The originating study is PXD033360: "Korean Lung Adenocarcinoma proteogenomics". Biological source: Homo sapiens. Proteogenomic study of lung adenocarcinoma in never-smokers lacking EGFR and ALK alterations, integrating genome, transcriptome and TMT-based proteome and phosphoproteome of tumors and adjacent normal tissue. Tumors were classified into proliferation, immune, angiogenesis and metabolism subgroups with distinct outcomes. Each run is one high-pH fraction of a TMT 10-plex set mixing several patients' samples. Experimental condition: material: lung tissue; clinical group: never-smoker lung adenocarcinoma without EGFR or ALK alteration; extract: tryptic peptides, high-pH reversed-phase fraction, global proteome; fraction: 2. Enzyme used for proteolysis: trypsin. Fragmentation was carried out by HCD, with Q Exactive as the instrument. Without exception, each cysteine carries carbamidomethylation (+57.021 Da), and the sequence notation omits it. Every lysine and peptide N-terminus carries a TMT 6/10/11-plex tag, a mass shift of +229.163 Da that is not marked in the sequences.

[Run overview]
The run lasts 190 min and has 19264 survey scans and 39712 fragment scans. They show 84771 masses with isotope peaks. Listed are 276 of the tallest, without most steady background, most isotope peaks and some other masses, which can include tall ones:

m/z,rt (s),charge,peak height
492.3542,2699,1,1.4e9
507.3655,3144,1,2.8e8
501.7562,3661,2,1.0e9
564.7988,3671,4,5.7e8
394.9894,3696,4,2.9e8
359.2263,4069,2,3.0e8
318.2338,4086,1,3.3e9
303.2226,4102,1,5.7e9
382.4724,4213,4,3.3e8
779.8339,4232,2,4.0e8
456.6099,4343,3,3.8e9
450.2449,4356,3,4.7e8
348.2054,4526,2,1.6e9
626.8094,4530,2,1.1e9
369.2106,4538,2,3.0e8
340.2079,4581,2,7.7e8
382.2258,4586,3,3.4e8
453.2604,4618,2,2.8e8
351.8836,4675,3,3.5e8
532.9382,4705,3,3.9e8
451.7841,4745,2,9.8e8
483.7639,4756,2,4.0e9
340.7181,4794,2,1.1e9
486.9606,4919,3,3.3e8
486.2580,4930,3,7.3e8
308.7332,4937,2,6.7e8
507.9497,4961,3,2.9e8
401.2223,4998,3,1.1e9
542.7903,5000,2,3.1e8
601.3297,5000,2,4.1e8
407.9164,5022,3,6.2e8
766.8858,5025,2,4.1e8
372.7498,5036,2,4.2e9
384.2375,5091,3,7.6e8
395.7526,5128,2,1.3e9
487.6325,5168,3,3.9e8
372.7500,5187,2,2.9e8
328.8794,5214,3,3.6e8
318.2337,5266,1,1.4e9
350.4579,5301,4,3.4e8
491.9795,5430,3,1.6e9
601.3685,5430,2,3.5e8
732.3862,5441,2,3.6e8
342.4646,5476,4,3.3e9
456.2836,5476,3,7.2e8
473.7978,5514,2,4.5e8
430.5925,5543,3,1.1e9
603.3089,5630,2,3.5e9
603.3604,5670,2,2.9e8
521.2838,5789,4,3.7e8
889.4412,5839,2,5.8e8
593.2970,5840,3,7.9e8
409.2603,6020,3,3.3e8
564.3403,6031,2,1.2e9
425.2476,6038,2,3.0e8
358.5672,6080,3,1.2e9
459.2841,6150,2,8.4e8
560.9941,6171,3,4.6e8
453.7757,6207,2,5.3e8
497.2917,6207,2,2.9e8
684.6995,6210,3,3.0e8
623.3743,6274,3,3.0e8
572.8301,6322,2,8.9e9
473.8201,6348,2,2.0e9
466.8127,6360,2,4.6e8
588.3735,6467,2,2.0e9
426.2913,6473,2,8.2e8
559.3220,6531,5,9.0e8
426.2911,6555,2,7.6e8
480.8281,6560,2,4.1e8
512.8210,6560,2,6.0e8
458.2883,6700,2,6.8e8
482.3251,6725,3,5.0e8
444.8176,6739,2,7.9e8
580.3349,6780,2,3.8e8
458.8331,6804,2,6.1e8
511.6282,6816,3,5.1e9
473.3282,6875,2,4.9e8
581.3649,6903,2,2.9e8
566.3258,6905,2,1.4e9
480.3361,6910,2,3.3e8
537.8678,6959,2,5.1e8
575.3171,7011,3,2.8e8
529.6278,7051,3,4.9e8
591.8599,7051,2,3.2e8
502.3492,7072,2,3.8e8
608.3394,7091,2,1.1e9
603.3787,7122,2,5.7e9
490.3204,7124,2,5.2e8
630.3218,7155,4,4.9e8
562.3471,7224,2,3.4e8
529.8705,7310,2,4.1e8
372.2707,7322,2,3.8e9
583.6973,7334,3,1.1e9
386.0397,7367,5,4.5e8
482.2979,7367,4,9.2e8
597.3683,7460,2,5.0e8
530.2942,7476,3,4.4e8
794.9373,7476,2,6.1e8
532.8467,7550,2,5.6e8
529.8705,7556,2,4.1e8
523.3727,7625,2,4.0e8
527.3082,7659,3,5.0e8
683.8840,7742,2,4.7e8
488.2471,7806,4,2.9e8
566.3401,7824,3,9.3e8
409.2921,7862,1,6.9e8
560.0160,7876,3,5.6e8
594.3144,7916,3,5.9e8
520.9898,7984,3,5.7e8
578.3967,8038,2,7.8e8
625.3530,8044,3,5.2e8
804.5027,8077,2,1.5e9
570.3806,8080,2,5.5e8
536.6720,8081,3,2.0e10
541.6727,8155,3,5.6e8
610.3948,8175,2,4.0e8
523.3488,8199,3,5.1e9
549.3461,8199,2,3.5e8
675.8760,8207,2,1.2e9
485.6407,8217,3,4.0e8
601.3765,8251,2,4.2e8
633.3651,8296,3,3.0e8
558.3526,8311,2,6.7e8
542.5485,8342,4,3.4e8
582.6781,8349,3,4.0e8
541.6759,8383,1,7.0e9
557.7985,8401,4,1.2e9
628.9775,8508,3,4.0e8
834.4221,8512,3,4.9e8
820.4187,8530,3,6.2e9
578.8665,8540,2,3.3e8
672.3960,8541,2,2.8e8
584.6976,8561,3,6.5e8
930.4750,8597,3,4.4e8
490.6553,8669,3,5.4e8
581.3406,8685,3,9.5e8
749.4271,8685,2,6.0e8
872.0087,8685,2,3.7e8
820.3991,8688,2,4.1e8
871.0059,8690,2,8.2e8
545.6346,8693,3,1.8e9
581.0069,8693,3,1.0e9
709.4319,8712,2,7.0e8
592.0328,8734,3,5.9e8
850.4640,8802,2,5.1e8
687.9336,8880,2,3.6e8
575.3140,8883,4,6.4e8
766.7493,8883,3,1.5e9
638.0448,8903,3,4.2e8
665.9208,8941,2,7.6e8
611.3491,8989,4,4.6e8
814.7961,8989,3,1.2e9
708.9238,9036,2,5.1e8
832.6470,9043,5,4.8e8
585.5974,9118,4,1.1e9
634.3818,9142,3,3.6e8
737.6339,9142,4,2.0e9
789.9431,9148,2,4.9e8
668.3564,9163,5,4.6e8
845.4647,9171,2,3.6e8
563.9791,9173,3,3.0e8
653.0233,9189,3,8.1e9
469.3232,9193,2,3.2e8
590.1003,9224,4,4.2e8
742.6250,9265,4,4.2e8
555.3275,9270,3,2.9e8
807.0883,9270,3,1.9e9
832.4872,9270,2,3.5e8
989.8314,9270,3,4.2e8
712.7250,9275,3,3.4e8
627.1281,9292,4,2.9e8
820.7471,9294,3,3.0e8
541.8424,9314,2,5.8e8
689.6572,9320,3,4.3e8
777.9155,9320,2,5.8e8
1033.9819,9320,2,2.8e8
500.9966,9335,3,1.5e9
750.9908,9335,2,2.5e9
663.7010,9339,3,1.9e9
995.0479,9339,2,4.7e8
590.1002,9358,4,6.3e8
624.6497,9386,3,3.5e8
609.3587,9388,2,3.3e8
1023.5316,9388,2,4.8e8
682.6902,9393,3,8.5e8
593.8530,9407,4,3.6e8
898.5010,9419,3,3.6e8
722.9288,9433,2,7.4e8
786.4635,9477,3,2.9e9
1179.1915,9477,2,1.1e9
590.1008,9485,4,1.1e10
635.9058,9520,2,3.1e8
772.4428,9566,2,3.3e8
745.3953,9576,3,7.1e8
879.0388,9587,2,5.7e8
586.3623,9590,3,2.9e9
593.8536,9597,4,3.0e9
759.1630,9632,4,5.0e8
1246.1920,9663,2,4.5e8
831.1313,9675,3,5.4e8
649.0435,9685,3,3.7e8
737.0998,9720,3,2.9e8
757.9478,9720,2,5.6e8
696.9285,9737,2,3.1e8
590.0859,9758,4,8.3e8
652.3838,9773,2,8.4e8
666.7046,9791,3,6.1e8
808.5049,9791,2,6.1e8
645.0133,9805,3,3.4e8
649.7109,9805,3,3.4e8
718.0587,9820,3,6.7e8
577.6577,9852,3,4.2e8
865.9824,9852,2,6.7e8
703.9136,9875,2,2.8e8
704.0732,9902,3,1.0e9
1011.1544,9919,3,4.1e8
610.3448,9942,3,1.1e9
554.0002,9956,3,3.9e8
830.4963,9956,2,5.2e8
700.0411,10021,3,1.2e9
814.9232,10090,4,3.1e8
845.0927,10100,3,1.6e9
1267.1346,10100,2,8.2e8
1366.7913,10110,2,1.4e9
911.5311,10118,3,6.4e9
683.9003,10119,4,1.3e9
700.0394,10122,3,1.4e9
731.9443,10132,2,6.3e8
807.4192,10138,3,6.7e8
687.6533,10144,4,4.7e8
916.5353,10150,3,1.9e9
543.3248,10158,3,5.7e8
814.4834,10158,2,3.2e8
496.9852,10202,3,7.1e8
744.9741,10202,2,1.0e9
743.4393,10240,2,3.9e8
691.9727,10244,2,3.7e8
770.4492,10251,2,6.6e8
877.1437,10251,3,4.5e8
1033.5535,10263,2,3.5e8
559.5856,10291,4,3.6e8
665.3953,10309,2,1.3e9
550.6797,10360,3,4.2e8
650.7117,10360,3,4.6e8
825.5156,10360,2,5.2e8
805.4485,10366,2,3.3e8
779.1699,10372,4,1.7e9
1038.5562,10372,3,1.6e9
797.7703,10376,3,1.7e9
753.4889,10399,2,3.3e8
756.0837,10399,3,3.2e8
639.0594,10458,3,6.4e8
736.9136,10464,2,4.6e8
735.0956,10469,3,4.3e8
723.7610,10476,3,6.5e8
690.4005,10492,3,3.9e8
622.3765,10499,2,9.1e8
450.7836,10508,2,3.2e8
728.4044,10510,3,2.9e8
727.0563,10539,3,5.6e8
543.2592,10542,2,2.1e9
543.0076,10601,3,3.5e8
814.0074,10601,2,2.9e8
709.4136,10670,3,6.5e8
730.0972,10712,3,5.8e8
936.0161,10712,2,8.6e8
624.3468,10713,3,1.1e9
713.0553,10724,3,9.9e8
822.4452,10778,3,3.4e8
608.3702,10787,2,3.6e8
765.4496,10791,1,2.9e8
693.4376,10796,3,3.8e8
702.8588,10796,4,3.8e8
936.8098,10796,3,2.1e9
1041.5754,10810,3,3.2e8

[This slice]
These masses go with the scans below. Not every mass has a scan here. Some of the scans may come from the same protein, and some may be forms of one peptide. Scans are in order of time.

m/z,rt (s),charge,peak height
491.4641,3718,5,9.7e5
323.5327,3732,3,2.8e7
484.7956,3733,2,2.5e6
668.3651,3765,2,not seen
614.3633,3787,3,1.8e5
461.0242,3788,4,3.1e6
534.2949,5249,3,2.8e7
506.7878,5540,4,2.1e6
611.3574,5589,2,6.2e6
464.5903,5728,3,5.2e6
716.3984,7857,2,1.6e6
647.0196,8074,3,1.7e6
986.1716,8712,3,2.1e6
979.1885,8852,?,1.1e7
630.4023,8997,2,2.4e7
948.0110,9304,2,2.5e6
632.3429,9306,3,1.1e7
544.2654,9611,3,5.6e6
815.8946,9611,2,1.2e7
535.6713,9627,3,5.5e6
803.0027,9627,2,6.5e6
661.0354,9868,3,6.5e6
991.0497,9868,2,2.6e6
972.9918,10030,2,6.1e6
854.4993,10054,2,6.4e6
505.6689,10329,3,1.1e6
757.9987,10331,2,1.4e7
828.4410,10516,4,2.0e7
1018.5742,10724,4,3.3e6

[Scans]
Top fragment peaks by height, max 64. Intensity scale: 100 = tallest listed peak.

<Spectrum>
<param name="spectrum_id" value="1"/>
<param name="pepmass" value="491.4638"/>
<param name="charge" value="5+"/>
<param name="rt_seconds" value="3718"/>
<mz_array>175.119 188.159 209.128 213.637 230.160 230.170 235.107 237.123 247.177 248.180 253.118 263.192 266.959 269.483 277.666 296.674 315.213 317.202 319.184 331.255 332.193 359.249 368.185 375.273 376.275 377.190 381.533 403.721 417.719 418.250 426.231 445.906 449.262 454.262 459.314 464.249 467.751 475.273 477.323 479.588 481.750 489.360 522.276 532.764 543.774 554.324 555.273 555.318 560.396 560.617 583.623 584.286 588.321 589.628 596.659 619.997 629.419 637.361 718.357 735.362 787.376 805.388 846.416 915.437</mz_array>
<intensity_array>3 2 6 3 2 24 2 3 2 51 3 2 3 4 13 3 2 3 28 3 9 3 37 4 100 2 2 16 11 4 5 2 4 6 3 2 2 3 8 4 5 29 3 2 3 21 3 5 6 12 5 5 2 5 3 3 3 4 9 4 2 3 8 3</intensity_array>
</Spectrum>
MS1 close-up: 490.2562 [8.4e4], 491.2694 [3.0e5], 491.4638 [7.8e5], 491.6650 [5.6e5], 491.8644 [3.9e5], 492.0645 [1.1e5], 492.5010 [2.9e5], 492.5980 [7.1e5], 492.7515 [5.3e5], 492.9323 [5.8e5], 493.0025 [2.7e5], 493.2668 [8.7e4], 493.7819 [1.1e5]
Fragment ions: no assignments
Possible sequences: no peptide assigned

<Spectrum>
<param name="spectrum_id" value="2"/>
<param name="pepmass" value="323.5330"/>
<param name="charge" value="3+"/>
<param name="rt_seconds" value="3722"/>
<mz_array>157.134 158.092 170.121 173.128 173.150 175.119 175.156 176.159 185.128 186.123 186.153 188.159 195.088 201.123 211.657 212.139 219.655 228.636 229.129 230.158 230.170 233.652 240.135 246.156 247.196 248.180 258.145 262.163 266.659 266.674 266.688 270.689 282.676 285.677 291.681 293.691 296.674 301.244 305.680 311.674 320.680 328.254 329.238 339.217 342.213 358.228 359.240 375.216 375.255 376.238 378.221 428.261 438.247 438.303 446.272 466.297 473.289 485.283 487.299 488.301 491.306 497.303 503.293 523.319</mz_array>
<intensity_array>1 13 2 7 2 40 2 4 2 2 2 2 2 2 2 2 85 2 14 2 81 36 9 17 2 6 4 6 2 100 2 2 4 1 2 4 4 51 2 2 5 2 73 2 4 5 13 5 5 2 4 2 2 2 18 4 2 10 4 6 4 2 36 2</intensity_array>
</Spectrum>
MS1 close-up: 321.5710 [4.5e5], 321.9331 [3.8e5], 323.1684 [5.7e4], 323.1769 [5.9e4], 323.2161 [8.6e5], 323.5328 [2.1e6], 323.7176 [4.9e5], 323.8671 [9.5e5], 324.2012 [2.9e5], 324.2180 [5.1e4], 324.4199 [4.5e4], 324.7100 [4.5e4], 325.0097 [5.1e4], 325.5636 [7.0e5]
Fragment ions:
157.134 → int. LA-CO
158.092 → y_1-NH3
173.128 → int. SL-CO
175.119 → y_1
185.128 → int. LA
195.088 → int. HG
201.123 → int. SL
229.129 → y_2-NH3
230.170 → whole tag
233.652 → b_2(2+)
240.135 → int. GSL-H2O
246.156 → y_2
258.145 → int. GSL
262.163 → b_3(2+)
296.674 → b_4-H2O(2+)
301.244 → a_1
305.680 → b_4(2+)
311.674 → y_6-H2O(2+)
320.680 → y_6(2+)
329.238 → b_1
342.213 → y_3-NH3
359.240 → y_3
428.261 → y_4-H2O
438.303 → a_2
446.272 → y_4
466.297 → b_2
485.283 → y_5-H2O
503.293 → y_5
523.319 → b_3
Possible sequences:
  VHGSLAR: 99%
Source protein: Ubiquitin-like FUBI-ribosomal protein eS30 fusion protein (FAU, P62861)

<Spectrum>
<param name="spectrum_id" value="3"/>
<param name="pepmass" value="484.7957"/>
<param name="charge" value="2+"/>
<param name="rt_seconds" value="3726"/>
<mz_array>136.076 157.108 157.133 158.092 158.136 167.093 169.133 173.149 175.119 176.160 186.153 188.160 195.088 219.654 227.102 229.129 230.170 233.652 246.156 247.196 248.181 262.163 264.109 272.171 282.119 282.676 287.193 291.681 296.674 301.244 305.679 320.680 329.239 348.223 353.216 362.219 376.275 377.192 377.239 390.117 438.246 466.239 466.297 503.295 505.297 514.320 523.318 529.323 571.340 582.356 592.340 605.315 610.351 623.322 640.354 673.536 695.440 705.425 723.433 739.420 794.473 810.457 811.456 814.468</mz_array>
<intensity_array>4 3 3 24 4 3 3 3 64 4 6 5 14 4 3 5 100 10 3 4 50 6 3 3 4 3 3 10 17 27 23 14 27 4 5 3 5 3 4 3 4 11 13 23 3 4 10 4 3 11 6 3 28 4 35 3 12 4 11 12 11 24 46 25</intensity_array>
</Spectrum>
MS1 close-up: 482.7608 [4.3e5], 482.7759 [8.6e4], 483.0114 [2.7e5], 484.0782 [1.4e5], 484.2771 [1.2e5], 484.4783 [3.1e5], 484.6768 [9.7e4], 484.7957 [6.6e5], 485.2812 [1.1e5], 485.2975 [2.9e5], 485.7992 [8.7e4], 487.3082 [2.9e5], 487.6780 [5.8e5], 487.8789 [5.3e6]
The same neutral mass as scan 2, at another charge and at about the same time. Recurring here: scan 2's b_1, b_2, b_3, b_4(2+), y_1, y_2, y_5 and y_6(2+).
Fragment ions:
157.108 → y_1-H2O
158.092 → y_1-NH3
167.093 → int. HG-CO
175.119 → y_1
195.088 → int. HG
229.129 → y_2-NH3
230.170 → whole tag
246.156 → y_2
264.109 → int. HGS-H2O
282.119 → int. HGS
296.674 → b_4-H2O(2+)
301.244 → a_1
305.679 → b_4(2+)
320.680 → y_6(2+)
329.239 → b_1
353.216 → b_5-H2O(2+)
362.219 → b_5(2+)
466.297 → b_2
503.295 → y_5
523.318 → b_3
582.356 → a_4
592.340 → b_4-H2O
610.351 → b_4
623.322 → y_6-NH3
640.354 → y_6
695.440 → a_5
705.425 → b_5-H2O
723.433 → b_5
794.473 → b_6
Possible sequences:
  VHGSLAR: 98%
Source protein: Ubiquitin-like FUBI-ribosomal protein eS30 fusion protein (FAU, P62861)

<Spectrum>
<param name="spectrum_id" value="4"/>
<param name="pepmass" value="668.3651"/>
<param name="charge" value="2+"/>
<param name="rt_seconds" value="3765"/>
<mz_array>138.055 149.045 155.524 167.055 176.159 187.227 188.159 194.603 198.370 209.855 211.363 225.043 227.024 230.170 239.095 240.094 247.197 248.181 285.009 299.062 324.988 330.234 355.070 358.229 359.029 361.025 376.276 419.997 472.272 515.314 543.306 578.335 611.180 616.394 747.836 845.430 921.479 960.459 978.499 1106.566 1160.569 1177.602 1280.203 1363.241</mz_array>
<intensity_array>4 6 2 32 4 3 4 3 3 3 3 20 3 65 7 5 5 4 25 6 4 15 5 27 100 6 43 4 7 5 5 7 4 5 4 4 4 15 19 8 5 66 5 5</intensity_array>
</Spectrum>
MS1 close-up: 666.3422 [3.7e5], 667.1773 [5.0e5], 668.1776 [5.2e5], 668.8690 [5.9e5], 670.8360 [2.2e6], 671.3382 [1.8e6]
Fragment ions:
230.170 → whole tag
330.234 → a_1
358.229 → b_1
376.276 → y_1
472.272 → b_3
515.314 → a_4
543.306 → b_4
578.335 → y_3
845.430 → b_7
921.479 → y_7
960.459 → b_8
978.499 → y_8
Possible sequences:
  QGGASQSDK: 90%
Source protein: Solute carrier family 2, facilitated glucose transporter member 1 (SLC2A1, P11166)

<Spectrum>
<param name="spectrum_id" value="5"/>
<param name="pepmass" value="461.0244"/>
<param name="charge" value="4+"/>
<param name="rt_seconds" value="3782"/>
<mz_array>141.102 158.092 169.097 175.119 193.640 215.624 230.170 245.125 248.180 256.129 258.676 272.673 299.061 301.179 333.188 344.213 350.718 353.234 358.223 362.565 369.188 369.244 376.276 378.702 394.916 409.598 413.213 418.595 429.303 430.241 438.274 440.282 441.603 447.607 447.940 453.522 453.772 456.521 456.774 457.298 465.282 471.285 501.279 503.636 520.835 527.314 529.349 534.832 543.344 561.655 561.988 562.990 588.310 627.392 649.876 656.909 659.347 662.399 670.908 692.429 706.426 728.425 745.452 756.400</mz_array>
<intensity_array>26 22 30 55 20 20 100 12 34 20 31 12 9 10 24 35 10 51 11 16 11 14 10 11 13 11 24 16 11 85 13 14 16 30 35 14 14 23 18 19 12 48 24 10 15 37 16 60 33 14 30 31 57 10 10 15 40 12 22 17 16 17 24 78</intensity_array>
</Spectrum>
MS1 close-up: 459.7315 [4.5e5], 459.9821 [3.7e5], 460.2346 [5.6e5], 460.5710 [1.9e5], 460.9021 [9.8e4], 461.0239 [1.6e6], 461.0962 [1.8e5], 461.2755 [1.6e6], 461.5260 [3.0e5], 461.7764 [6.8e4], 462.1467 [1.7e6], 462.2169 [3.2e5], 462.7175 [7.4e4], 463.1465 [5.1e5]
Fragment ions:
141.102 → int. PA-CO
158.092 → y_1-NH3
169.097 → int. PA
175.119 → y_1
193.640 → b_1(2+)
215.624 → y_4(2+)
230.170 → whole tag
245.125 → y_2-NH3
256.129 → int. ASP
272.673 → b_3(2+)
333.188 → y_3
362.565 → b_6(3+)
378.702 → y_8(2+)
394.916 → b_7(3+)
413.213 → y_4-NH3
418.595 → b_8(3+)
430.241 → y_4
440.282 → b_2-NH3
447.607 → b_9(3+)
447.940 → b_9(3+) iso1
456.521 → prec-H2O(4+)
456.774 → prec-H2O(4+) iso1
471.285 → b_10(3+)
501.279 → y_5
503.636 → b_11(3+)
527.314 → b_12(3+)
534.832 → b_6-NH3(2+)
543.344 → b_6(2+)
588.310 → y_6
627.392 → b_8(2+)
659.347 → y_7
662.399 → b_9-NH3(2+)
670.908 → b_9(2+)
706.426 → b_10(2+)
728.425 → b_5
756.400 → y_8
Possible sequences:
  RASPSKPASAPASR: 99%
Source protein: Microtubule-associated protein 4 (MAP4, P27816)

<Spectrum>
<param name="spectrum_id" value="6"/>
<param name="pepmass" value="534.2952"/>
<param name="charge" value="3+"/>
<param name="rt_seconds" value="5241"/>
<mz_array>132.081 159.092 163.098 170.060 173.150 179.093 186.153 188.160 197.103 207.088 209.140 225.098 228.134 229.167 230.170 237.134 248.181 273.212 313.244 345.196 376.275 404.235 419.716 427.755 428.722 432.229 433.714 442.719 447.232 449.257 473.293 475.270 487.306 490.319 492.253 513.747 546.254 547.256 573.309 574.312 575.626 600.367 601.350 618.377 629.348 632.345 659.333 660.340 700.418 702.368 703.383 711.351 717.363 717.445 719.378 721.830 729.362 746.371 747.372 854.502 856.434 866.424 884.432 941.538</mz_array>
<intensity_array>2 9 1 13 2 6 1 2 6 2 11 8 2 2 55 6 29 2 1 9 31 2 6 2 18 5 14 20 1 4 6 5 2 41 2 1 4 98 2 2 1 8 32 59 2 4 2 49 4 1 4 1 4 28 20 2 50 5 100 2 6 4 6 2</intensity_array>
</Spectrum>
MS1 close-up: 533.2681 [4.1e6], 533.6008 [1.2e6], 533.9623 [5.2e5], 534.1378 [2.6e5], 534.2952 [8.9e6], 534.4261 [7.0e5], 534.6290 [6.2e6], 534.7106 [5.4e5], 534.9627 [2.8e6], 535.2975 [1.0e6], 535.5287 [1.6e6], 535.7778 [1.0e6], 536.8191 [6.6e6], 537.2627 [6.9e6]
Fragment ions:
197.103 → int. SH-CO
207.088 → int. SH-H2O
209.140 → int. HV-CO
225.098 → int. SH
228.134 → int. VQ
230.170 → whole tag
237.134 → int. HV
345.196 → b_1
376.275 → y_1
404.235 → a_2
427.755 → y_5(2+)
432.229 → b_2
433.714 → b_6-H2O(2+)
442.719 → b_6(2+)
473.293 → y_2-NH3
490.319 → y_2
492.253 → b_7(2+)
547.256 → b_3
600.367 → y_3-H2O
601.350 → y_3-NH3
618.377 → y_3
632.345 → a_4
660.340 → b_4
700.418 → y_4-NH3
717.445 → y_4
719.378 → a_5
729.362 → b_5-H2O
747.372 → b_5
854.502 → y_5
856.434 → a_6
866.424 → b_6-H2O
884.432 → b_6
941.538 → y_6
Possible sequences:
  DSDLSHVQNK: 99%
Source protein: Heterogeneous nuclear ribonucleoprotein Q (SYNCRIP, O60506)

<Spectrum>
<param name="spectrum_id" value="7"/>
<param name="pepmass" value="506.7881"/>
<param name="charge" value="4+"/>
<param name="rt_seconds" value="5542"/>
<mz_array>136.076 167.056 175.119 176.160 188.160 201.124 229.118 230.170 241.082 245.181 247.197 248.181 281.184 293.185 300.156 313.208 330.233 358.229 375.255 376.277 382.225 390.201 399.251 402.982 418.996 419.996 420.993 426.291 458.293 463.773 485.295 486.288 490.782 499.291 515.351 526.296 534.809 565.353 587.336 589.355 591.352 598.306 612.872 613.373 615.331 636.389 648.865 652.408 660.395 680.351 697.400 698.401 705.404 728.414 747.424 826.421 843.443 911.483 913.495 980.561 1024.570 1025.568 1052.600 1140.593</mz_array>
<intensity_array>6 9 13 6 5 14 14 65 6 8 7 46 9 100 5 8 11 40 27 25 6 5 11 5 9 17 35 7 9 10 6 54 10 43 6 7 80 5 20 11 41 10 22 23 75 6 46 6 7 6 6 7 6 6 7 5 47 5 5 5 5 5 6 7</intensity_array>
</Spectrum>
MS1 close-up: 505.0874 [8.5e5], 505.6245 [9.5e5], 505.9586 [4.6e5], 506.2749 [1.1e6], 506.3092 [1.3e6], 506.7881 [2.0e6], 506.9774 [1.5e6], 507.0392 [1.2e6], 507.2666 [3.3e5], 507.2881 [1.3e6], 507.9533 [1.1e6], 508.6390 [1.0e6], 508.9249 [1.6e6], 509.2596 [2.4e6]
Fragment ions:
201.124 → int. LD-CO
229.118 → int. LD
230.170 → whole tag
300.156 → int. DLA
330.233 → a_1
358.229 → b_1
376.277 → y_1
399.251 → y_4(2+)
458.293 → a_2
463.773 → y_5(2+)
486.288 → b_2
490.782 → y_6-NH3(2+)
499.291 → y_6(2+)
515.351 → y_2-NH3
526.296 → y_7-NH3(2+)
534.809 → y_7(2+)
587.336 → a_3
591.352 → y_8(2+)
598.306 → b_3-NH3
615.331 → b_3
648.865 → y_9(2+)
652.408 → y_3-NH3
705.404 → y_10(2+)
728.414 → b_4
826.421 → b_5-NH3
843.443 → b_5
Possible sequences:
  QQELDLAAEQHRK: 99%
Source protein: Triple functional domain protein (TRIO, O75962)

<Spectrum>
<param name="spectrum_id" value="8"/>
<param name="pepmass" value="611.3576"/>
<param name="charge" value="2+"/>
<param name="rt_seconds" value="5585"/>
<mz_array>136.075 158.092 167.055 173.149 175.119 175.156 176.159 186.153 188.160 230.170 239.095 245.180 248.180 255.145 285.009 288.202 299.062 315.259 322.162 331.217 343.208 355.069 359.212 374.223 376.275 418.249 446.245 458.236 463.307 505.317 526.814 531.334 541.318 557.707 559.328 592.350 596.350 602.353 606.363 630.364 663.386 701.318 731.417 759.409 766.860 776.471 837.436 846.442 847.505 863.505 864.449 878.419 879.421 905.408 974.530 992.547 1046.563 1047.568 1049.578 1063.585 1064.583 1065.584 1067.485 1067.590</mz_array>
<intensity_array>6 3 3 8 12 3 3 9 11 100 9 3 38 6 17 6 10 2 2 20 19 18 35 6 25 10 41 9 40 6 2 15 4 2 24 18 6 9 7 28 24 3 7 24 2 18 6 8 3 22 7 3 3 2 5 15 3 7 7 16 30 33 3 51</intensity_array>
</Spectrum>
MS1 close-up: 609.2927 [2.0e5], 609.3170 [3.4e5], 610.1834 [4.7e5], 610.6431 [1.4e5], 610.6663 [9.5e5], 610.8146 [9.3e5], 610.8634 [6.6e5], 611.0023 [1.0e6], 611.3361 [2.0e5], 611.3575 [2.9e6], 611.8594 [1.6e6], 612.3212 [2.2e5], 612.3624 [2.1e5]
Fragment ions:
230.170 → whole tag
331.217 → a_1
359.212 → b_1
376.275 → y_1
418.249 → a_2
446.245 → b_2
463.307 → y_2
531.334 → a_3
541.318 → b_3-H2O
559.328 → b_3
592.350 → y_3
602.353 → prec-H2O(2+)
630.364 → b_4
663.386 → y_4
731.417 → a_5
759.409 → b_5
776.471 → y_5
846.442 → b_6
863.505 → y_6
Possible sequences:
  ESIAESK: 99%
Source protein: Protein O-GlcNAcase (OGA, O60502)

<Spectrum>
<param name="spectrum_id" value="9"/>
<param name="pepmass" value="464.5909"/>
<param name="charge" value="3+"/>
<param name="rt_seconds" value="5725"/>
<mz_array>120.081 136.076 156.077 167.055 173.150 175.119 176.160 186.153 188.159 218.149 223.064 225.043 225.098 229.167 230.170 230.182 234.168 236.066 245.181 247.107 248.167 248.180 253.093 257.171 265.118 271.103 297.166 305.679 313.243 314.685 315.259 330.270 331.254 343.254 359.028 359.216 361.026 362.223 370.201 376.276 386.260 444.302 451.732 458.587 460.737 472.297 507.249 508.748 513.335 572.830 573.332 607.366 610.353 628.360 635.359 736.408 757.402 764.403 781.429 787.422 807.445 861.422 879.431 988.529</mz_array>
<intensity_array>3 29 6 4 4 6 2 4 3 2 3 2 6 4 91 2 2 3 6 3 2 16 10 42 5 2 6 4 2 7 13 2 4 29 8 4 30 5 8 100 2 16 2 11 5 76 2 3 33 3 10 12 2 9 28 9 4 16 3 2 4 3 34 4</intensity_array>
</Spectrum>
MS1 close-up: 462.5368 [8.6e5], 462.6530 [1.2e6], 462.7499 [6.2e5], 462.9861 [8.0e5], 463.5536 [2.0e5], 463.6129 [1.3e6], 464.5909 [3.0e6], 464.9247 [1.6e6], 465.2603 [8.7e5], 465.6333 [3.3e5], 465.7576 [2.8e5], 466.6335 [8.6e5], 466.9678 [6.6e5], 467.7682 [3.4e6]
Fragment ions:
136.076 → imm(Y)
225.098 → int. DH-CO
230.170 → whole tag
253.093 → int. DH
257.171 → y_2(2+)
305.679 → y_3-H2O(2+)
314.685 → y_3(2+)
315.259 → a_1
343.254 → b_1
370.201 → y_4-H2O(2+)
376.276 → y_1
444.302 → a_2
451.732 → y_5-H2O(2+)
458.587 → prec-H2O(3+)
460.737 → y_5(2+)
472.297 → b_2
508.748 → b_6(2+)
513.335 → y_2
607.366 → a_3
610.353 → y_3-H2O
628.360 → y_3
635.359 → b_3
736.408 → a_4
757.402 → y_4
764.403 → b_4
861.422 → b_5-H2O
879.431 → b_5
Possible sequences:
  LEYEDHK: 99%
Source protein: Heterogeneous nuclear ribonucleoprotein Q (SYNCRIP, O60506) (or a close relative)

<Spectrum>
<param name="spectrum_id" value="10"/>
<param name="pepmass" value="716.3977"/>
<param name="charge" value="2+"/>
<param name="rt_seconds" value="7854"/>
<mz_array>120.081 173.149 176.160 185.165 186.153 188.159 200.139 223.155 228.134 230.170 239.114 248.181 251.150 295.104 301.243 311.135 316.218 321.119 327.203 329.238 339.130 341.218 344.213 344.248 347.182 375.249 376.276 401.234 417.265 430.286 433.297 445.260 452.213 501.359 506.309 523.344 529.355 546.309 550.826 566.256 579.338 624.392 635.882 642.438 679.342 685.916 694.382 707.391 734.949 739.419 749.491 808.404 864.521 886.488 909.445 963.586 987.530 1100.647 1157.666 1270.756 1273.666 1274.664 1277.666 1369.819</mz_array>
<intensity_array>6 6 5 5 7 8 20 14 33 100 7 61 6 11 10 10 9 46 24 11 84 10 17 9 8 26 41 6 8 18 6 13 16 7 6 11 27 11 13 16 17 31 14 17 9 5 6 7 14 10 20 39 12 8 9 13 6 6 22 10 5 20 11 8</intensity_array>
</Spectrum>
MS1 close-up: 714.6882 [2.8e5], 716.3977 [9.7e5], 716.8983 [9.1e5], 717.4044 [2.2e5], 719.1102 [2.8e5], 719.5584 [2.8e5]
Fragment ions:
120.081 → imm(F)
230.170 → whole tag
316.218 → a_1
344.213 → b_1
376.276 → y_1
417.265 → a_2
445.260 → b_2
523.344 → y_2
546.309 → b_3
624.392 → y_3
707.391 → prec-H2O(2+)
739.419 → y_4
808.404 → b_5
886.488 → y_5
909.445 → b_6
987.530 → y_6
Possible sequences:
  NTTFDTFK: 99%
Source protein: ATP-dependent RNA helicase DHX8 (DHX8, Q14562)

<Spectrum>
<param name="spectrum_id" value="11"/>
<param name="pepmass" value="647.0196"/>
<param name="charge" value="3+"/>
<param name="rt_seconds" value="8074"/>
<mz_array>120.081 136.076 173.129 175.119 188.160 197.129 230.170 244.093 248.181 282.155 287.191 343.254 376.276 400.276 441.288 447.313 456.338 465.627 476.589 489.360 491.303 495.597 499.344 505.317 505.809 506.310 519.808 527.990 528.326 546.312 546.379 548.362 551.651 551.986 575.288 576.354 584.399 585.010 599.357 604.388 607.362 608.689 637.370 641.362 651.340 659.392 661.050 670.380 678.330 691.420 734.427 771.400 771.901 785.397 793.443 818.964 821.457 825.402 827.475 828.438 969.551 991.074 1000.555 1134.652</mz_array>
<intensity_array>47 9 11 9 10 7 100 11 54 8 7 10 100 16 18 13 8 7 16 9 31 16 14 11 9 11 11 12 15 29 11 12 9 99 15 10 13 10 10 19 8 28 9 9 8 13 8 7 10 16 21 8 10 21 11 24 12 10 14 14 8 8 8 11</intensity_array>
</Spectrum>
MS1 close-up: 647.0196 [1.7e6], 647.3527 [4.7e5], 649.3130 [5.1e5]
Fragment ions: no assignments
Possible sequences: no confident match

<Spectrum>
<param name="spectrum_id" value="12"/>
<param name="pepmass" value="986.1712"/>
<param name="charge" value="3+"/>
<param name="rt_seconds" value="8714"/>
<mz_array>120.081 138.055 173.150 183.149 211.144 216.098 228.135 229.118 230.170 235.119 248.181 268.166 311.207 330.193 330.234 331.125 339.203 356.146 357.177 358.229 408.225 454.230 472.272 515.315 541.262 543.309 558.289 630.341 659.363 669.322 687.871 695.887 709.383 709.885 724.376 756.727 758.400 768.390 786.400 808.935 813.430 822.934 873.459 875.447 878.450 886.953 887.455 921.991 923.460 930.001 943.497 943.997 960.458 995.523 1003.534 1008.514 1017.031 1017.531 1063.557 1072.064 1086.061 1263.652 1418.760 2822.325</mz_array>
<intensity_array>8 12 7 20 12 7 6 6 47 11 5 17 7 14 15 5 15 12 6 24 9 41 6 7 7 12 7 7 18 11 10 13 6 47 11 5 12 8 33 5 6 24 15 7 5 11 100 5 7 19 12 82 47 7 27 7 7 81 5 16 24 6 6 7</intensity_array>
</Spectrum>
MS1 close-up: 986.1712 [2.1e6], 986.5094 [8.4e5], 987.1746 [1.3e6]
Compared with scan 4, this peptide measures about 1620.78 Da heavier. The peaks in common include that scan's b_1, b_3, b_4 and b_8.
Fragment ions:
120.081 → imm(F)
183.149 → int. PL-CO
211.144 → int. PL
216.098 → int. SQ
228.135 → y_2-H2O
229.118 → y_2-NH3
230.170 → whole tag
235.119 → int. HP
268.166 → int. PLG
330.234 → a_1
331.125 → int. QSD
339.203 → int. PLGA
356.146 → int. PEE
357.177 → int. LGAD
358.229 → b_1
454.230 → int. PLGAD
472.272 → b_3
515.315 → a_4
541.262 → int. PLGADS
543.309 → b_4
630.341 → b_5
659.363 → b_9(2+)
709.885 → b_10(2+)
758.400 → b_6
768.390 → y_8-H2O
786.400 → y_8
822.934 → b_12(2+)
878.450 → b_13-H2O(2+)
887.455 → b_13(2+)
923.460 → y_9
943.997 → b_14(2+)
960.458 → b_8
1017.531 → b_15(2+)
1086.061 → b_16(2+)
1418.760 → b_10
Possible sequences:
  QGGASQSDKTPEELFHPLGADSQV: 99%
Source protein: Solute carrier family 2, facilitated glucose transporter member 1 (SLC2A1, P11166)

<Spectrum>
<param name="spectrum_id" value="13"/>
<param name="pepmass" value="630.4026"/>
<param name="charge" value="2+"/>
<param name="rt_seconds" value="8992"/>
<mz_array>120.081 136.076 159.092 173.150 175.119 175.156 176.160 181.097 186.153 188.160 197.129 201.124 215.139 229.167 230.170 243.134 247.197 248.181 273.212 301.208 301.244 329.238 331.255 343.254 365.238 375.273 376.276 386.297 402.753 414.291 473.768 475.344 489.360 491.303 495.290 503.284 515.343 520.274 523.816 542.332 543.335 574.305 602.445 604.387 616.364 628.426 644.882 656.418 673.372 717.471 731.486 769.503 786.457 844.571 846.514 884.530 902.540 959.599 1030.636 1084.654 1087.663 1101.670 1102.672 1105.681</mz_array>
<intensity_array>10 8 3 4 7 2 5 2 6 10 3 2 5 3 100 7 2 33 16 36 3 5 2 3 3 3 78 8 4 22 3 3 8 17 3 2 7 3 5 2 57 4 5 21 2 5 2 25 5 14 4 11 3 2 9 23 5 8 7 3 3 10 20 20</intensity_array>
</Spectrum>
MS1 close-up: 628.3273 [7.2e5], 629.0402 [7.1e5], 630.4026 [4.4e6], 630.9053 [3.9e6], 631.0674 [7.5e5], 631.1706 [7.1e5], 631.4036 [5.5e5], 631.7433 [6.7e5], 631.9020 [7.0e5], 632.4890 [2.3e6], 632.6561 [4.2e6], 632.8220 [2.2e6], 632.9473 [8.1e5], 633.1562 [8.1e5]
Fragment ions:
215.139 → int. IE-CO
230.170 → whole tag
243.134 → int. IE
273.212 → a_1
301.208 → b_1
376.276 → y_1
386.297 → a_2
414.291 → b_2
491.303 → y_2
515.343 → a_3
543.335 → b_3
604.387 → y_3
628.426 → a_4
656.418 → b_4
717.471 → y_4
769.503 → b_5
846.514 → y_5
884.530 → b_6
959.599 → y_6
Possible sequences:
  AIELLDK: 60%
  ALEILDK: 35%
The sequence fits with Ile and with Leu.
Source protein: Mitogen-activated protein kinase kinase kinase kinase 3 (MAP4K3, Q8IVH8) (or a close relative)

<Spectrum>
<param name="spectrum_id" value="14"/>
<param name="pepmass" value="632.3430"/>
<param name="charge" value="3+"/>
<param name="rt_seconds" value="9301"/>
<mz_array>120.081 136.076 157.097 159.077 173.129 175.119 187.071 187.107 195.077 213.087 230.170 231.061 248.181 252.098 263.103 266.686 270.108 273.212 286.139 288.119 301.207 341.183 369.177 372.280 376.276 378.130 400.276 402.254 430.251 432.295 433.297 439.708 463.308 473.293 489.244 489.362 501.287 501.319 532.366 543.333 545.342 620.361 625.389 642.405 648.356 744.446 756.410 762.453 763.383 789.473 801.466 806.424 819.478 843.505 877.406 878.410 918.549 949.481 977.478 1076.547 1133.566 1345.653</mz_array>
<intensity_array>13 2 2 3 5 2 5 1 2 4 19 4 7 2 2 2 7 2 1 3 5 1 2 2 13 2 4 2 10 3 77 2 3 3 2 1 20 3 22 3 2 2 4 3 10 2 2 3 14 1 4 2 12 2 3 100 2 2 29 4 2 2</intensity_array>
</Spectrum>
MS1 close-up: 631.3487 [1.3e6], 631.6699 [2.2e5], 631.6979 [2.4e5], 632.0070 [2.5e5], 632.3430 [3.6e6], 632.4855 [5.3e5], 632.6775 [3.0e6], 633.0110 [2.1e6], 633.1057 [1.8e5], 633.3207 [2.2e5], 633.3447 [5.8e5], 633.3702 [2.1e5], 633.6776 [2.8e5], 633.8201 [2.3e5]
Fragment ions:
120.081 → imm(F)
157.097 → int. VG
159.077 → int. GE-CO
187.071 → int. GE
230.170 → whole tag
231.061 → int. DD
263.103 → int. FD
266.686 → y_3(2+)
270.108 → int. GET-H2O
273.212 → a_1
286.139 → int. VGE
288.119 → int. GET
301.207 → b_1
376.276 → y_1
378.130 → int. FDD
402.254 → a_2
430.251 → b_2
433.297 → y_2
473.293 → a_3
501.287 → b_3
532.366 → y_3
620.361 → a_4
648.356 → b_4
744.446 → y_5-H2O
762.453 → y_5
763.383 → b_5
801.466 → y_6-H2O
819.478 → y_6
878.410 → b_6
918.549 → y_7
949.481 → a_7
977.478 → b_7
1076.547 → b_8
1133.566 → b_9
1345.653 → b_11-H2O
Possible sequences:
  AEAFDDVVGETVGK: 99%
Source protein: Microtubule-associated protein 4 (MAP4, P27816)

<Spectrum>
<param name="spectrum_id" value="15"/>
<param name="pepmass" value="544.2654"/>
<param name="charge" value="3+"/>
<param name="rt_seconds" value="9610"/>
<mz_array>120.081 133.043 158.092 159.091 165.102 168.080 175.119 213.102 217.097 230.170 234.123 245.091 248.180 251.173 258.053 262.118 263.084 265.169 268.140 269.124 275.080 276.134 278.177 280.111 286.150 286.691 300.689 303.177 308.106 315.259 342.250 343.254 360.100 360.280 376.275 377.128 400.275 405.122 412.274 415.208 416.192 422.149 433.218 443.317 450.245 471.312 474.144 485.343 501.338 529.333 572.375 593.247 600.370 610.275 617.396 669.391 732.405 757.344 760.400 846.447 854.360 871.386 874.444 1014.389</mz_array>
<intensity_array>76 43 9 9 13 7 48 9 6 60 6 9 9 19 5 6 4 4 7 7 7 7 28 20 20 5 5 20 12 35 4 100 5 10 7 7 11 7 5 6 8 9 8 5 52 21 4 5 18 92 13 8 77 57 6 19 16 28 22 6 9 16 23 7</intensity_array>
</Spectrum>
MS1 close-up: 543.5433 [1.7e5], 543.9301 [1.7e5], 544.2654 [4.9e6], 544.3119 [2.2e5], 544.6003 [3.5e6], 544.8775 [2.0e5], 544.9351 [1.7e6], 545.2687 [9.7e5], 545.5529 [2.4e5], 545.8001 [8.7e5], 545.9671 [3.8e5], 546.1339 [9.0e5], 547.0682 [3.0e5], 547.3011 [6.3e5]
Fragment ions:
120.081 → imm(F)
133.043 → imm(C(cam))
158.092 → y_1-NH3
159.091 → imm(W)
175.119 → y_1
230.170 → whole tag
234.123 → int. NF-CO
262.118 → int. NF
275.080 → int. CN
276.134 → int. FQ
280.111 → int. FC-CO
286.150 → y_2-NH3
303.177 → y_2
308.106 → int. FC
315.259 → a_1
343.254 → b_1
422.149 → int. CNF
433.218 → y_3-NH3
450.245 → y_3
501.338 → a_2
529.333 → b_2
572.375 → a_3
593.247 → y_4-NH3
600.370 → b_3
610.275 → y_4
732.405 → a_4
757.344 → y_5
760.400 → b_4
846.447 → a_5
854.360 → y_6-NH3
871.386 → y_6
874.444 → b_5
1014.389 → y_7-NH3
Possible sequences:
  LWACNFCFQR: 99%
Source protein: Protein transport protein Sec23B (SEC23B, Q15437)

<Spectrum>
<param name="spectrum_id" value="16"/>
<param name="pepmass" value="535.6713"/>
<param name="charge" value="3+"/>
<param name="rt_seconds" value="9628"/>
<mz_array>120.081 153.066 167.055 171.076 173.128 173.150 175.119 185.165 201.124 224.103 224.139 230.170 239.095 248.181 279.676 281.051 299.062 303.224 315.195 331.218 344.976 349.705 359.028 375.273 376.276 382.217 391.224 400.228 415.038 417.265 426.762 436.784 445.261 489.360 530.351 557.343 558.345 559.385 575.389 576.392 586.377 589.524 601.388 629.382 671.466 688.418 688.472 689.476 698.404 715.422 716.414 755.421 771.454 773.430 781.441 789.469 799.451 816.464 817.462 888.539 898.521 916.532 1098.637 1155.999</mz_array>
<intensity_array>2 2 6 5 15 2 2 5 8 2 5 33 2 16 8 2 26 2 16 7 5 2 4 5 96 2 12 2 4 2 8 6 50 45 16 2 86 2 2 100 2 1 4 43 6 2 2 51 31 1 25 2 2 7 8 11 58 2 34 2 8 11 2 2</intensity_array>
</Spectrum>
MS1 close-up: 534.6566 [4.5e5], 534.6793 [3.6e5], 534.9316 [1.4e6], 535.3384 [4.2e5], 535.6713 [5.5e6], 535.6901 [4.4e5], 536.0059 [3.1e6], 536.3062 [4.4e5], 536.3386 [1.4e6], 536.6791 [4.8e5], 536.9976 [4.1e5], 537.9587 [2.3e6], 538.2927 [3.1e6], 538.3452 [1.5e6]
Fragment ions:
173.128 → int. TV-CO
201.124 → int. TV
230.170 → whole tag
303.224 → a_1
331.218 → b_1
376.276 → y_1
417.265 → a_2
436.784 → y_6-NH3(2+)
445.261 → b_2
489.360 → y_2
530.351 → a_3
558.345 → b_3
576.392 → y_3
601.388 → a_4
629.382 → b_4
671.466 → y_4-H2O
688.418 → a_5
689.476 → y_4
698.404 → b_5-H2O
716.414 → b_5
789.469 → a_6
799.451 → b_6-H2O
817.462 → b_6
888.539 → a_7
898.521 → b_7-H2O
916.532 → b_7
1098.637 → b_9-H2O
Possible sequences:
  TNLASTVLSLK: 99%
Source protein: ATP-dependent RNA helicase DHX8 (DHX8, Q14562)

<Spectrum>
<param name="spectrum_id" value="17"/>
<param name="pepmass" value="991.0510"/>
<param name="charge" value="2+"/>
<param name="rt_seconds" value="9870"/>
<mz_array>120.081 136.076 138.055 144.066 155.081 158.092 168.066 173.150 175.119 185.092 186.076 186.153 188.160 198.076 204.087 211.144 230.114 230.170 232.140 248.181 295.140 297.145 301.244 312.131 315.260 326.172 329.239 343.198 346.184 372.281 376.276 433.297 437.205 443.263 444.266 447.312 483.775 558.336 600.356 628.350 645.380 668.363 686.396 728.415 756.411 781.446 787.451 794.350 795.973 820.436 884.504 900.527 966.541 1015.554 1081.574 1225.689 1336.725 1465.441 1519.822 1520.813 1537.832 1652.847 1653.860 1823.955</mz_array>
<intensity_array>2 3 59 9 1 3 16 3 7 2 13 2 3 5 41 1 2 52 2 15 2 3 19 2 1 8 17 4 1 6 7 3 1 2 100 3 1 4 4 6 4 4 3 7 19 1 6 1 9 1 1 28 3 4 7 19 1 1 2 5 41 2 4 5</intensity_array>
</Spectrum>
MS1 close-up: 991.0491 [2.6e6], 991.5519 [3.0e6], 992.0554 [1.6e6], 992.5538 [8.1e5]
Fragment ions:
158.092 → y_1-NH3
175.119 → y_1
185.092 → int. PS
211.144 → int. PI
230.114 → int. TQ
230.170 → whole tag
232.140 → y_2
301.244 → a_1
326.172 → int. PID
329.239 → b_1
343.198 → int. LTQ
346.184 → y_3
444.266 → b_2
558.336 → y_5
600.356 → a_4
628.350 → b_4
668.363 → int. PIDLTQ
686.396 → y_6
728.415 → a_5
756.411 → b_5
900.527 → y_8
966.541 → b_7
1015.554 → y_9
1081.574 → b_8
1225.689 → y_11
1336.725 → y_12-NH3
1519.822 → b_12-NH3
1520.813 → y_14-NH3
1537.832 → y_14
1652.847 → y_15
1653.860 → y_15 iso1
Possible sequences:
  VDPSQPIDLTQLVNGR: 99%
Source protein: Large ribosomal subunit protein uL15m (MRPL15, Q9P015)

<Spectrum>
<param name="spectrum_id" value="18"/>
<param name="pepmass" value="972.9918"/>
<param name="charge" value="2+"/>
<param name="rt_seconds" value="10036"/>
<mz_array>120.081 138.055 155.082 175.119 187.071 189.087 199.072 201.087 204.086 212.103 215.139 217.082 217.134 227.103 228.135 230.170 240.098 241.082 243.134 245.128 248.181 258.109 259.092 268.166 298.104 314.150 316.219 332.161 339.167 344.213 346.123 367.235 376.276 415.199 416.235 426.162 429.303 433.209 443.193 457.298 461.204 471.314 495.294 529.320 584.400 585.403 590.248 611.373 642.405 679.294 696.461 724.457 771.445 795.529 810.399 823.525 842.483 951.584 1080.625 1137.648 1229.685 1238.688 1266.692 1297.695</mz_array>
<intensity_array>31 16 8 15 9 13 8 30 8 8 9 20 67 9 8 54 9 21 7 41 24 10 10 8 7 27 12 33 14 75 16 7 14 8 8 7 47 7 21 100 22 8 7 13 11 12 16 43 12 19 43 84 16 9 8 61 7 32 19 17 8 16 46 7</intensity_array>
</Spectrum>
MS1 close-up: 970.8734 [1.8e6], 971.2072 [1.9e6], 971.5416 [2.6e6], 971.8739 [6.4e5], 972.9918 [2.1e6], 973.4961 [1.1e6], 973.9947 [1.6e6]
Fragment ions:
120.081 → imm(F)
155.082 → int. PG
187.071 → int. EG
189.087 → int. SE-CO
199.072 → int. SE-H2O
201.087 → y_2-H2O
217.082 → int. SE
217.134 → int. PF-CO
227.103 → int. EP
228.135 → int. VQ
230.170 → whole tag
240.098 → int. QE-H2O
241.082 → int. EE-H2O
245.128 → int. PF
258.109 → int. QE
259.092 → int. EE
268.166 → int. LPG
314.150 → int. PFS-H2O
316.219 → a_1
332.161 → int. PFS
344.213 → b_1
346.123 → int. SEE
367.235 → int. PGLV
429.303 → a_2
457.298 → b_2
461.204 → int. EPFS
495.294 → int. PGLVQ
590.248 → int. PFSEE
611.373 → b_4
679.294 → y_6
696.461 → a_5
724.457 → b_5
795.529 → a_6
823.525 → b_6
951.584 → b_7
1080.625 → b_8
1137.648 → b_9
1238.688 → a_10
1266.692 → b_10
Possible sequences:
  NLPGLVQEGEPFSEEA: 99%
Source protein: Staphylococcal nuclease domain-containing protein 1 (SND1, Q7KZF4)

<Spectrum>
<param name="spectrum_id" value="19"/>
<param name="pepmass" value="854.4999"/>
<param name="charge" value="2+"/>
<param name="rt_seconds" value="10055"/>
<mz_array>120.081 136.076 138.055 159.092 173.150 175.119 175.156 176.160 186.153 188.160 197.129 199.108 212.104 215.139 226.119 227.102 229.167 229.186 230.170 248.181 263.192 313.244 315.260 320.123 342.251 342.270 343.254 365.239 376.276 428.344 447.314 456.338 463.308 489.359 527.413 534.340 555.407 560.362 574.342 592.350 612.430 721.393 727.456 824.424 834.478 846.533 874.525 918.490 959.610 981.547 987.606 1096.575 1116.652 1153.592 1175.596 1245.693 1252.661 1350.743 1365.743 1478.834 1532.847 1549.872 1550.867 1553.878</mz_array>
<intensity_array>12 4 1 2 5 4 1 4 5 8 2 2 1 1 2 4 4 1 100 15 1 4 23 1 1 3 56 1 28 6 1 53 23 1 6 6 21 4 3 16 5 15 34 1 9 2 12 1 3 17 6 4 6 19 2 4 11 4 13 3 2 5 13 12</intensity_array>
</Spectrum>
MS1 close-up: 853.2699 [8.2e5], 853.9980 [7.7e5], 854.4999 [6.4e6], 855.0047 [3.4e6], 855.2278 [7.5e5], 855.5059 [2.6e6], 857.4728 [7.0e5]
Fragment ions:
120.081 → imm(F)
230.170 → whole tag
315.260 → a_1
320.123 → int. GDF
343.254 → b_1
376.276 → y_1
428.344 → a_2
456.338 → b_2
463.308 → y_2
527.413 → a_3
555.407 → b_3
574.342 → y_3-H2O
592.350 → y_3
612.430 → b_4
721.393 → y_4
727.456 → b_5
834.478 → y_5
846.533 → a_6
874.525 → b_6
959.610 → a_7
981.547 → y_6
987.606 → b_7
1096.575 → y_7
1116.652 → b_8
1153.592 → y_8
1245.693 → b_9
1252.661 → y_9
1365.743 → y_10
Possible sequences:
  LLVGDFIEESK: 99%
Source protein: Intermembrane lipid transfer protein VPS13D (VPS13D, Q5THJ4)

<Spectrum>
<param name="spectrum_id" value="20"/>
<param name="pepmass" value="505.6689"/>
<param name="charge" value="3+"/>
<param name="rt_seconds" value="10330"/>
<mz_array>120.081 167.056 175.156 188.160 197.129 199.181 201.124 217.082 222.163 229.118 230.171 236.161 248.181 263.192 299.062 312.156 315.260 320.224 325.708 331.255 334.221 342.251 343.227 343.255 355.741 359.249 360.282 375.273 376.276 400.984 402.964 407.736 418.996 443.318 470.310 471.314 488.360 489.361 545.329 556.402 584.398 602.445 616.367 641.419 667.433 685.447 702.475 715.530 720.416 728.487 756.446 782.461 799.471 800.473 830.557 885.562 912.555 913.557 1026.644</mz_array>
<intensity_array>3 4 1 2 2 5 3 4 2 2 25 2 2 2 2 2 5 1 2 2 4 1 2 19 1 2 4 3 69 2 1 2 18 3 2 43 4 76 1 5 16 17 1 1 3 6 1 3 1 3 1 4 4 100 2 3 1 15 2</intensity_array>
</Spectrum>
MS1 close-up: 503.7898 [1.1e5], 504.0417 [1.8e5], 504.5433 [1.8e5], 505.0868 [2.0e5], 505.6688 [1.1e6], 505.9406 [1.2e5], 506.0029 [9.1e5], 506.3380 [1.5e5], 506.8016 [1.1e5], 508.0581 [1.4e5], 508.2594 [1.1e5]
Fragment ions:
201.124 → int. DL-CO
217.082 → int. TD
229.118 → int. DL
230.171 → whole tag
315.260 → a_1
343.255 → b_1
359.249 → y_1-NH3
376.276 → y_1
443.318 → a_2
471.314 → b_2
489.361 → y_2
556.402 → a_3
584.398 → b_3
602.445 → y_3
667.433 → b_4-H2O
685.447 → b_4
715.530 → y_4
782.461 → b_5-H2O
800.473 → b_5
830.557 → y_5
885.562 → a_6
913.557 → b_6
1026.644 → b_7
Possible sequences:
  LQLTDLLIK: 99%
Source protein: Triple functional domain protein (TRIO, O75962)

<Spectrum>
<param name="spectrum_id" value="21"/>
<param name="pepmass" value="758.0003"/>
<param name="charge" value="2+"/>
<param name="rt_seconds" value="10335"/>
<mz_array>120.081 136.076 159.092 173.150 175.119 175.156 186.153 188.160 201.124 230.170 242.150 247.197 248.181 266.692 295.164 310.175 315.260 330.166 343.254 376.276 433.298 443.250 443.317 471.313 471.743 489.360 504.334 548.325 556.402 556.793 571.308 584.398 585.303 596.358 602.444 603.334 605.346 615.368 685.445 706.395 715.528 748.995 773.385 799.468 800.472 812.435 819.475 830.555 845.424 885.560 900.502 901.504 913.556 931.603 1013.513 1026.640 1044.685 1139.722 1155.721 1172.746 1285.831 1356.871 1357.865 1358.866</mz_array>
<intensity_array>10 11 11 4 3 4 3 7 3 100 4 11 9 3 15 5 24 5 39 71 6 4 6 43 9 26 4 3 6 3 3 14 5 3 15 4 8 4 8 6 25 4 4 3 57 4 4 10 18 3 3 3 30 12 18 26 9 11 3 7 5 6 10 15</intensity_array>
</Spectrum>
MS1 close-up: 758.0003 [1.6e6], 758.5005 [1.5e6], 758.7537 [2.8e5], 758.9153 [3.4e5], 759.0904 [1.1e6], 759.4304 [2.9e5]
Same neutral mass as scan 20, in a different charge state and at about the same time. The peaks in common include that scan's b_5, b_6, b_7, y_1, y_2, y_3, y_4 and y_5.
Fragment ions:
230.170 → whole tag
242.150 → int. QL
315.260 → a_1
330.166 → int. LTD
343.254 → b_1
376.276 → y_1
443.250 → int. LTDL
443.317 → a_2
471.313 → b_2
489.360 → y_2
556.402 → a_3
584.398 → b_3
602.444 → y_3
685.445 → b_4
715.528 → y_4
748.995 → prec-H2O(2+)
800.472 → b_5
830.555 → y_5
885.560 → a_6
913.556 → b_6
931.603 → y_6
1026.640 → b_7
1044.685 → y_7
1139.722 → b_8
1155.721 → y_8-NH3
1172.746 → y_8
Possible sequences:
  LQLTDLLIK: 99%
Source protein: Triple functional domain protein (TRIO, O75962)

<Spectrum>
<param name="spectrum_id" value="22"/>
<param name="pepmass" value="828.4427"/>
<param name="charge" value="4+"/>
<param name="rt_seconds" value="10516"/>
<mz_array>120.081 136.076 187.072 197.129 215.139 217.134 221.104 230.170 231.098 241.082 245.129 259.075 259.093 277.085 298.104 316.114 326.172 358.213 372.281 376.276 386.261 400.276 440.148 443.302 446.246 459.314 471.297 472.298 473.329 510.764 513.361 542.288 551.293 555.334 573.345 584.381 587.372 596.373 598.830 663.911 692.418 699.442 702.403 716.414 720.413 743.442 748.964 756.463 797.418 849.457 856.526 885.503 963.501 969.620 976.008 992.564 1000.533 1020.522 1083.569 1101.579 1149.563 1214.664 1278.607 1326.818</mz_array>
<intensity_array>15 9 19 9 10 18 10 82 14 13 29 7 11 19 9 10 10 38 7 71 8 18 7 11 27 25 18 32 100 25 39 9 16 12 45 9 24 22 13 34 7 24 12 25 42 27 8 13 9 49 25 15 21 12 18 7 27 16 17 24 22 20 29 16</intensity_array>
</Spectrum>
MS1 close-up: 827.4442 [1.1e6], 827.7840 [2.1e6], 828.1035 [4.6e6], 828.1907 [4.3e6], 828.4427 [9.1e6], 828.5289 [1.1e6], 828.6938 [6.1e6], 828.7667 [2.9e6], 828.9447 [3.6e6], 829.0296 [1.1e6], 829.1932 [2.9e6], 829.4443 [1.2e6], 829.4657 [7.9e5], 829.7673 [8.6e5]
Fragment ions:
120.081 → imm(F)
230.170 → whole tag
298.104 → int. GEE-H2O
316.114 → int. GEE
358.213 → int. LPF
376.276 → y_1
459.314 → y_2-CH4SO
471.297 → int. LPFL
472.298 → b_2
555.334 → b_3-H2O
573.345 → b_3
584.381 → int. PFLIL
596.373 → y_3-CH4SO
692.418 → a_4
702.403 → b_4-H2O
720.413 → b_4
743.442 → y_4-CH4SO
849.457 → b_5
856.526 → y_5-CH4SO
963.501 → b_6
1020.522 → b_7
1149.563 → b_8
1278.607 → b_9
1326.818 → y_9-CH4SO
Possible sequences:
  EITFENGEELTEEGLPFLILFHM(+15.99)K: 90%
Source protein: Endoplasmic reticulum resident protein 44 (ERP44, Q9BS26)
Probably co-isolated: GIIWGEDTLM(+15.99)EYLENPK, charge 3, m/z 828.10; its peaks: b_2 400.276, y_2 473.329, b_3 513.361, y_3 587.372, b_4 699.442, y_4 716.414, b_5 756.463, b_6 885.503, y_6 992.564, b_7 1000.533, b_8 1101.579, b_9 1214.664

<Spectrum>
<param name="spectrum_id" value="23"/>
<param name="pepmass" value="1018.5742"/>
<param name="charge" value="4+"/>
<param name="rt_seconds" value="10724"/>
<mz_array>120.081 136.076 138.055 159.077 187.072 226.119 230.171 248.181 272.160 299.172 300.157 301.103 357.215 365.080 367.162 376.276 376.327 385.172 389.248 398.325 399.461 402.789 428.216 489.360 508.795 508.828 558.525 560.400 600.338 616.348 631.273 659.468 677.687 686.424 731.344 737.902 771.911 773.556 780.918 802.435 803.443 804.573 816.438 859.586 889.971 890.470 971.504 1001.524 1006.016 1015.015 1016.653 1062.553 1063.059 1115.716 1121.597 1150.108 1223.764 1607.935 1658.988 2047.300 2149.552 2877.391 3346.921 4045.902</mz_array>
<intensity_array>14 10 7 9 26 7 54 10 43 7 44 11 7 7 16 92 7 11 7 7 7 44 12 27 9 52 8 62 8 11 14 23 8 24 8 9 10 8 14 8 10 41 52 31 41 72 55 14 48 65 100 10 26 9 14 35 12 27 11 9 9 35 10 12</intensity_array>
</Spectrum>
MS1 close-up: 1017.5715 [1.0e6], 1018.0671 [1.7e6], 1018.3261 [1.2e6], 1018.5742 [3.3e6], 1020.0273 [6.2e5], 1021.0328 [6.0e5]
Fragment ions:
120.081 → imm(F)
136.076 → imm(Y)
159.077 → int. SA
187.072 → int. DA
230.171 → whole tag
299.172 → int. AQV
357.215 → int. SIVG
376.276 → y_1
402.789 → y_3(2+)
508.795 → b_7(2+)
508.828 → y_5(2+)
616.348 → b_4
686.424 → y_9(2+)
771.911 → b_12-H2O(2+)
780.918 → b_12(2+)
804.573 → y_3
816.438 → b_13(2+)
889.971 → b_14(2+)
890.470 → b_14(2+) iso1
971.504 → b_15(2+)
1006.016 → b_16-H2O(2+)
1015.015 → b_16(2+)
1016.653 → y_5
1062.553 → b_17-H2O(2+)
1063.059 → b_17-NH3(2+)
1115.716 → y_6
1658.988 → y_12
Possible sequences:
  ASLDRPFTNLESAFYSIVGLSSLGAQVPDAKK selected as M+2: 90%
Source protein: Dolichyl-diphosphooligosaccharide--protein glycosyltransferase subunit 2 (RPN2, P04844)

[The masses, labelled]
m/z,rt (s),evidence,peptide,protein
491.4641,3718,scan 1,unassigned,-
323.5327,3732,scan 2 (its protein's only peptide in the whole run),VHGSLAR,FAU (rests on one peptide)
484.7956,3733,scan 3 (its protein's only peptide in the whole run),VHGSLAR,FAU (rests on one peptide)
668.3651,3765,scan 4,QGGASQSDK,SLC2A1
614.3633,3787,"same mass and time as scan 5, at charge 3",RASPSKPASAPASR,MAP4
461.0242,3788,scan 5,RASPSKPASAPASR,MAP4
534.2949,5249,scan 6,DSDLSHVQNK,SYNCRIP
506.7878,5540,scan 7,QQELDLAAEQHRK,TRIO
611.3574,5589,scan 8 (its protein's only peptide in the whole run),ESIAESK,OGA (rests on one peptide)
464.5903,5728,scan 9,LEYEDHK,SYNCRIP (or a close relative)
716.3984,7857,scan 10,NTTFDTFK,DHX8
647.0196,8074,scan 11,unassigned,-
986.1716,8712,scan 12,QGGASQSDKTPEELFHPLGADSQV,SLC2A1
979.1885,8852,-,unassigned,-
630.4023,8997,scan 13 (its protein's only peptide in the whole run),AIELLDK (I or L uncertain),MAP4K3 (or a close relative) (rests on one peptide)
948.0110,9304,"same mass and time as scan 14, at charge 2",AEAFDDVVGETVGK,MAP4
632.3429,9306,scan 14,AEAFDDVVGETVGK,MAP4
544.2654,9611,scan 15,LWACNFCFQR,SEC23B
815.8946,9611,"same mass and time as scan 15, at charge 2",LWACNFCFQR,SEC23B
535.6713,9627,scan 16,TNLASTVLSLK,DHX8
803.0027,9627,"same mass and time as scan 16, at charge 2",TNLASTVLSLK,DHX8
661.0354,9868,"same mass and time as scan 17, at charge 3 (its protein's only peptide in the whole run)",VDPSQPIDLTQLVNGR,MRPL15 (rests on one peptide)
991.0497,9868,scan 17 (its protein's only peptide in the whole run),VDPSQPIDLTQLVNGR,MRPL15 (rests on one peptide)
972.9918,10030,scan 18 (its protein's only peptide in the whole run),NLPGLVQEGEPFSEEA,SND1 (rests on one peptide)
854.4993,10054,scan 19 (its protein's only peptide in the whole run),LLVGDFIEESK,VPS13D (rests on one peptide)
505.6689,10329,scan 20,LQLTDLLIK,TRIO
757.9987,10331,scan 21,LQLTDLLIK,TRIO
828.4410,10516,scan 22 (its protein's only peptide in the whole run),EITFENGEELTEEGLPFLILFHM(+15.99)K,ERP44 (rests on one peptide)
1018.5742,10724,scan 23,ASLDRPFTNLESAFYSIVGLSSLGAQVPDAKK selected as M+2,RPN2

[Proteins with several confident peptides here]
- Scans 4 and 12: 2 peptides of Solute carrier family 2, facilitated glucose transporter member 1 (SLC2A1, P11166). These scans cover residues 469-492 of its 492 residues.
- Scans 5 and 14: 2 peptides of Microtubule-associated protein 4 (MAP4, P27816). These scans cover residues 31-44 and 785-798 of its 1152 residues.
- Scans 6 and 9: 2 peptides of Heterogeneous nuclear ribonucleoprotein Q (SYNCRIP, O60506). These scans cover residues 82-91 and 291-297 of its 623 residues. 1 of the peptides could also come from a close relative.
- Scans 7, 20 and 21: 2 peptides of Triple functional domain protein (TRIO, O75962). These scans cover residues 889-901 and 2091-2099 of its 3097 residues.
- Scans 10 and 16: 2 peptides of ATP-dependent RNA helicase DHX8 (DHX8, Q14562). These scans cover residues 60-67 and 923-933 of its 1220 residues.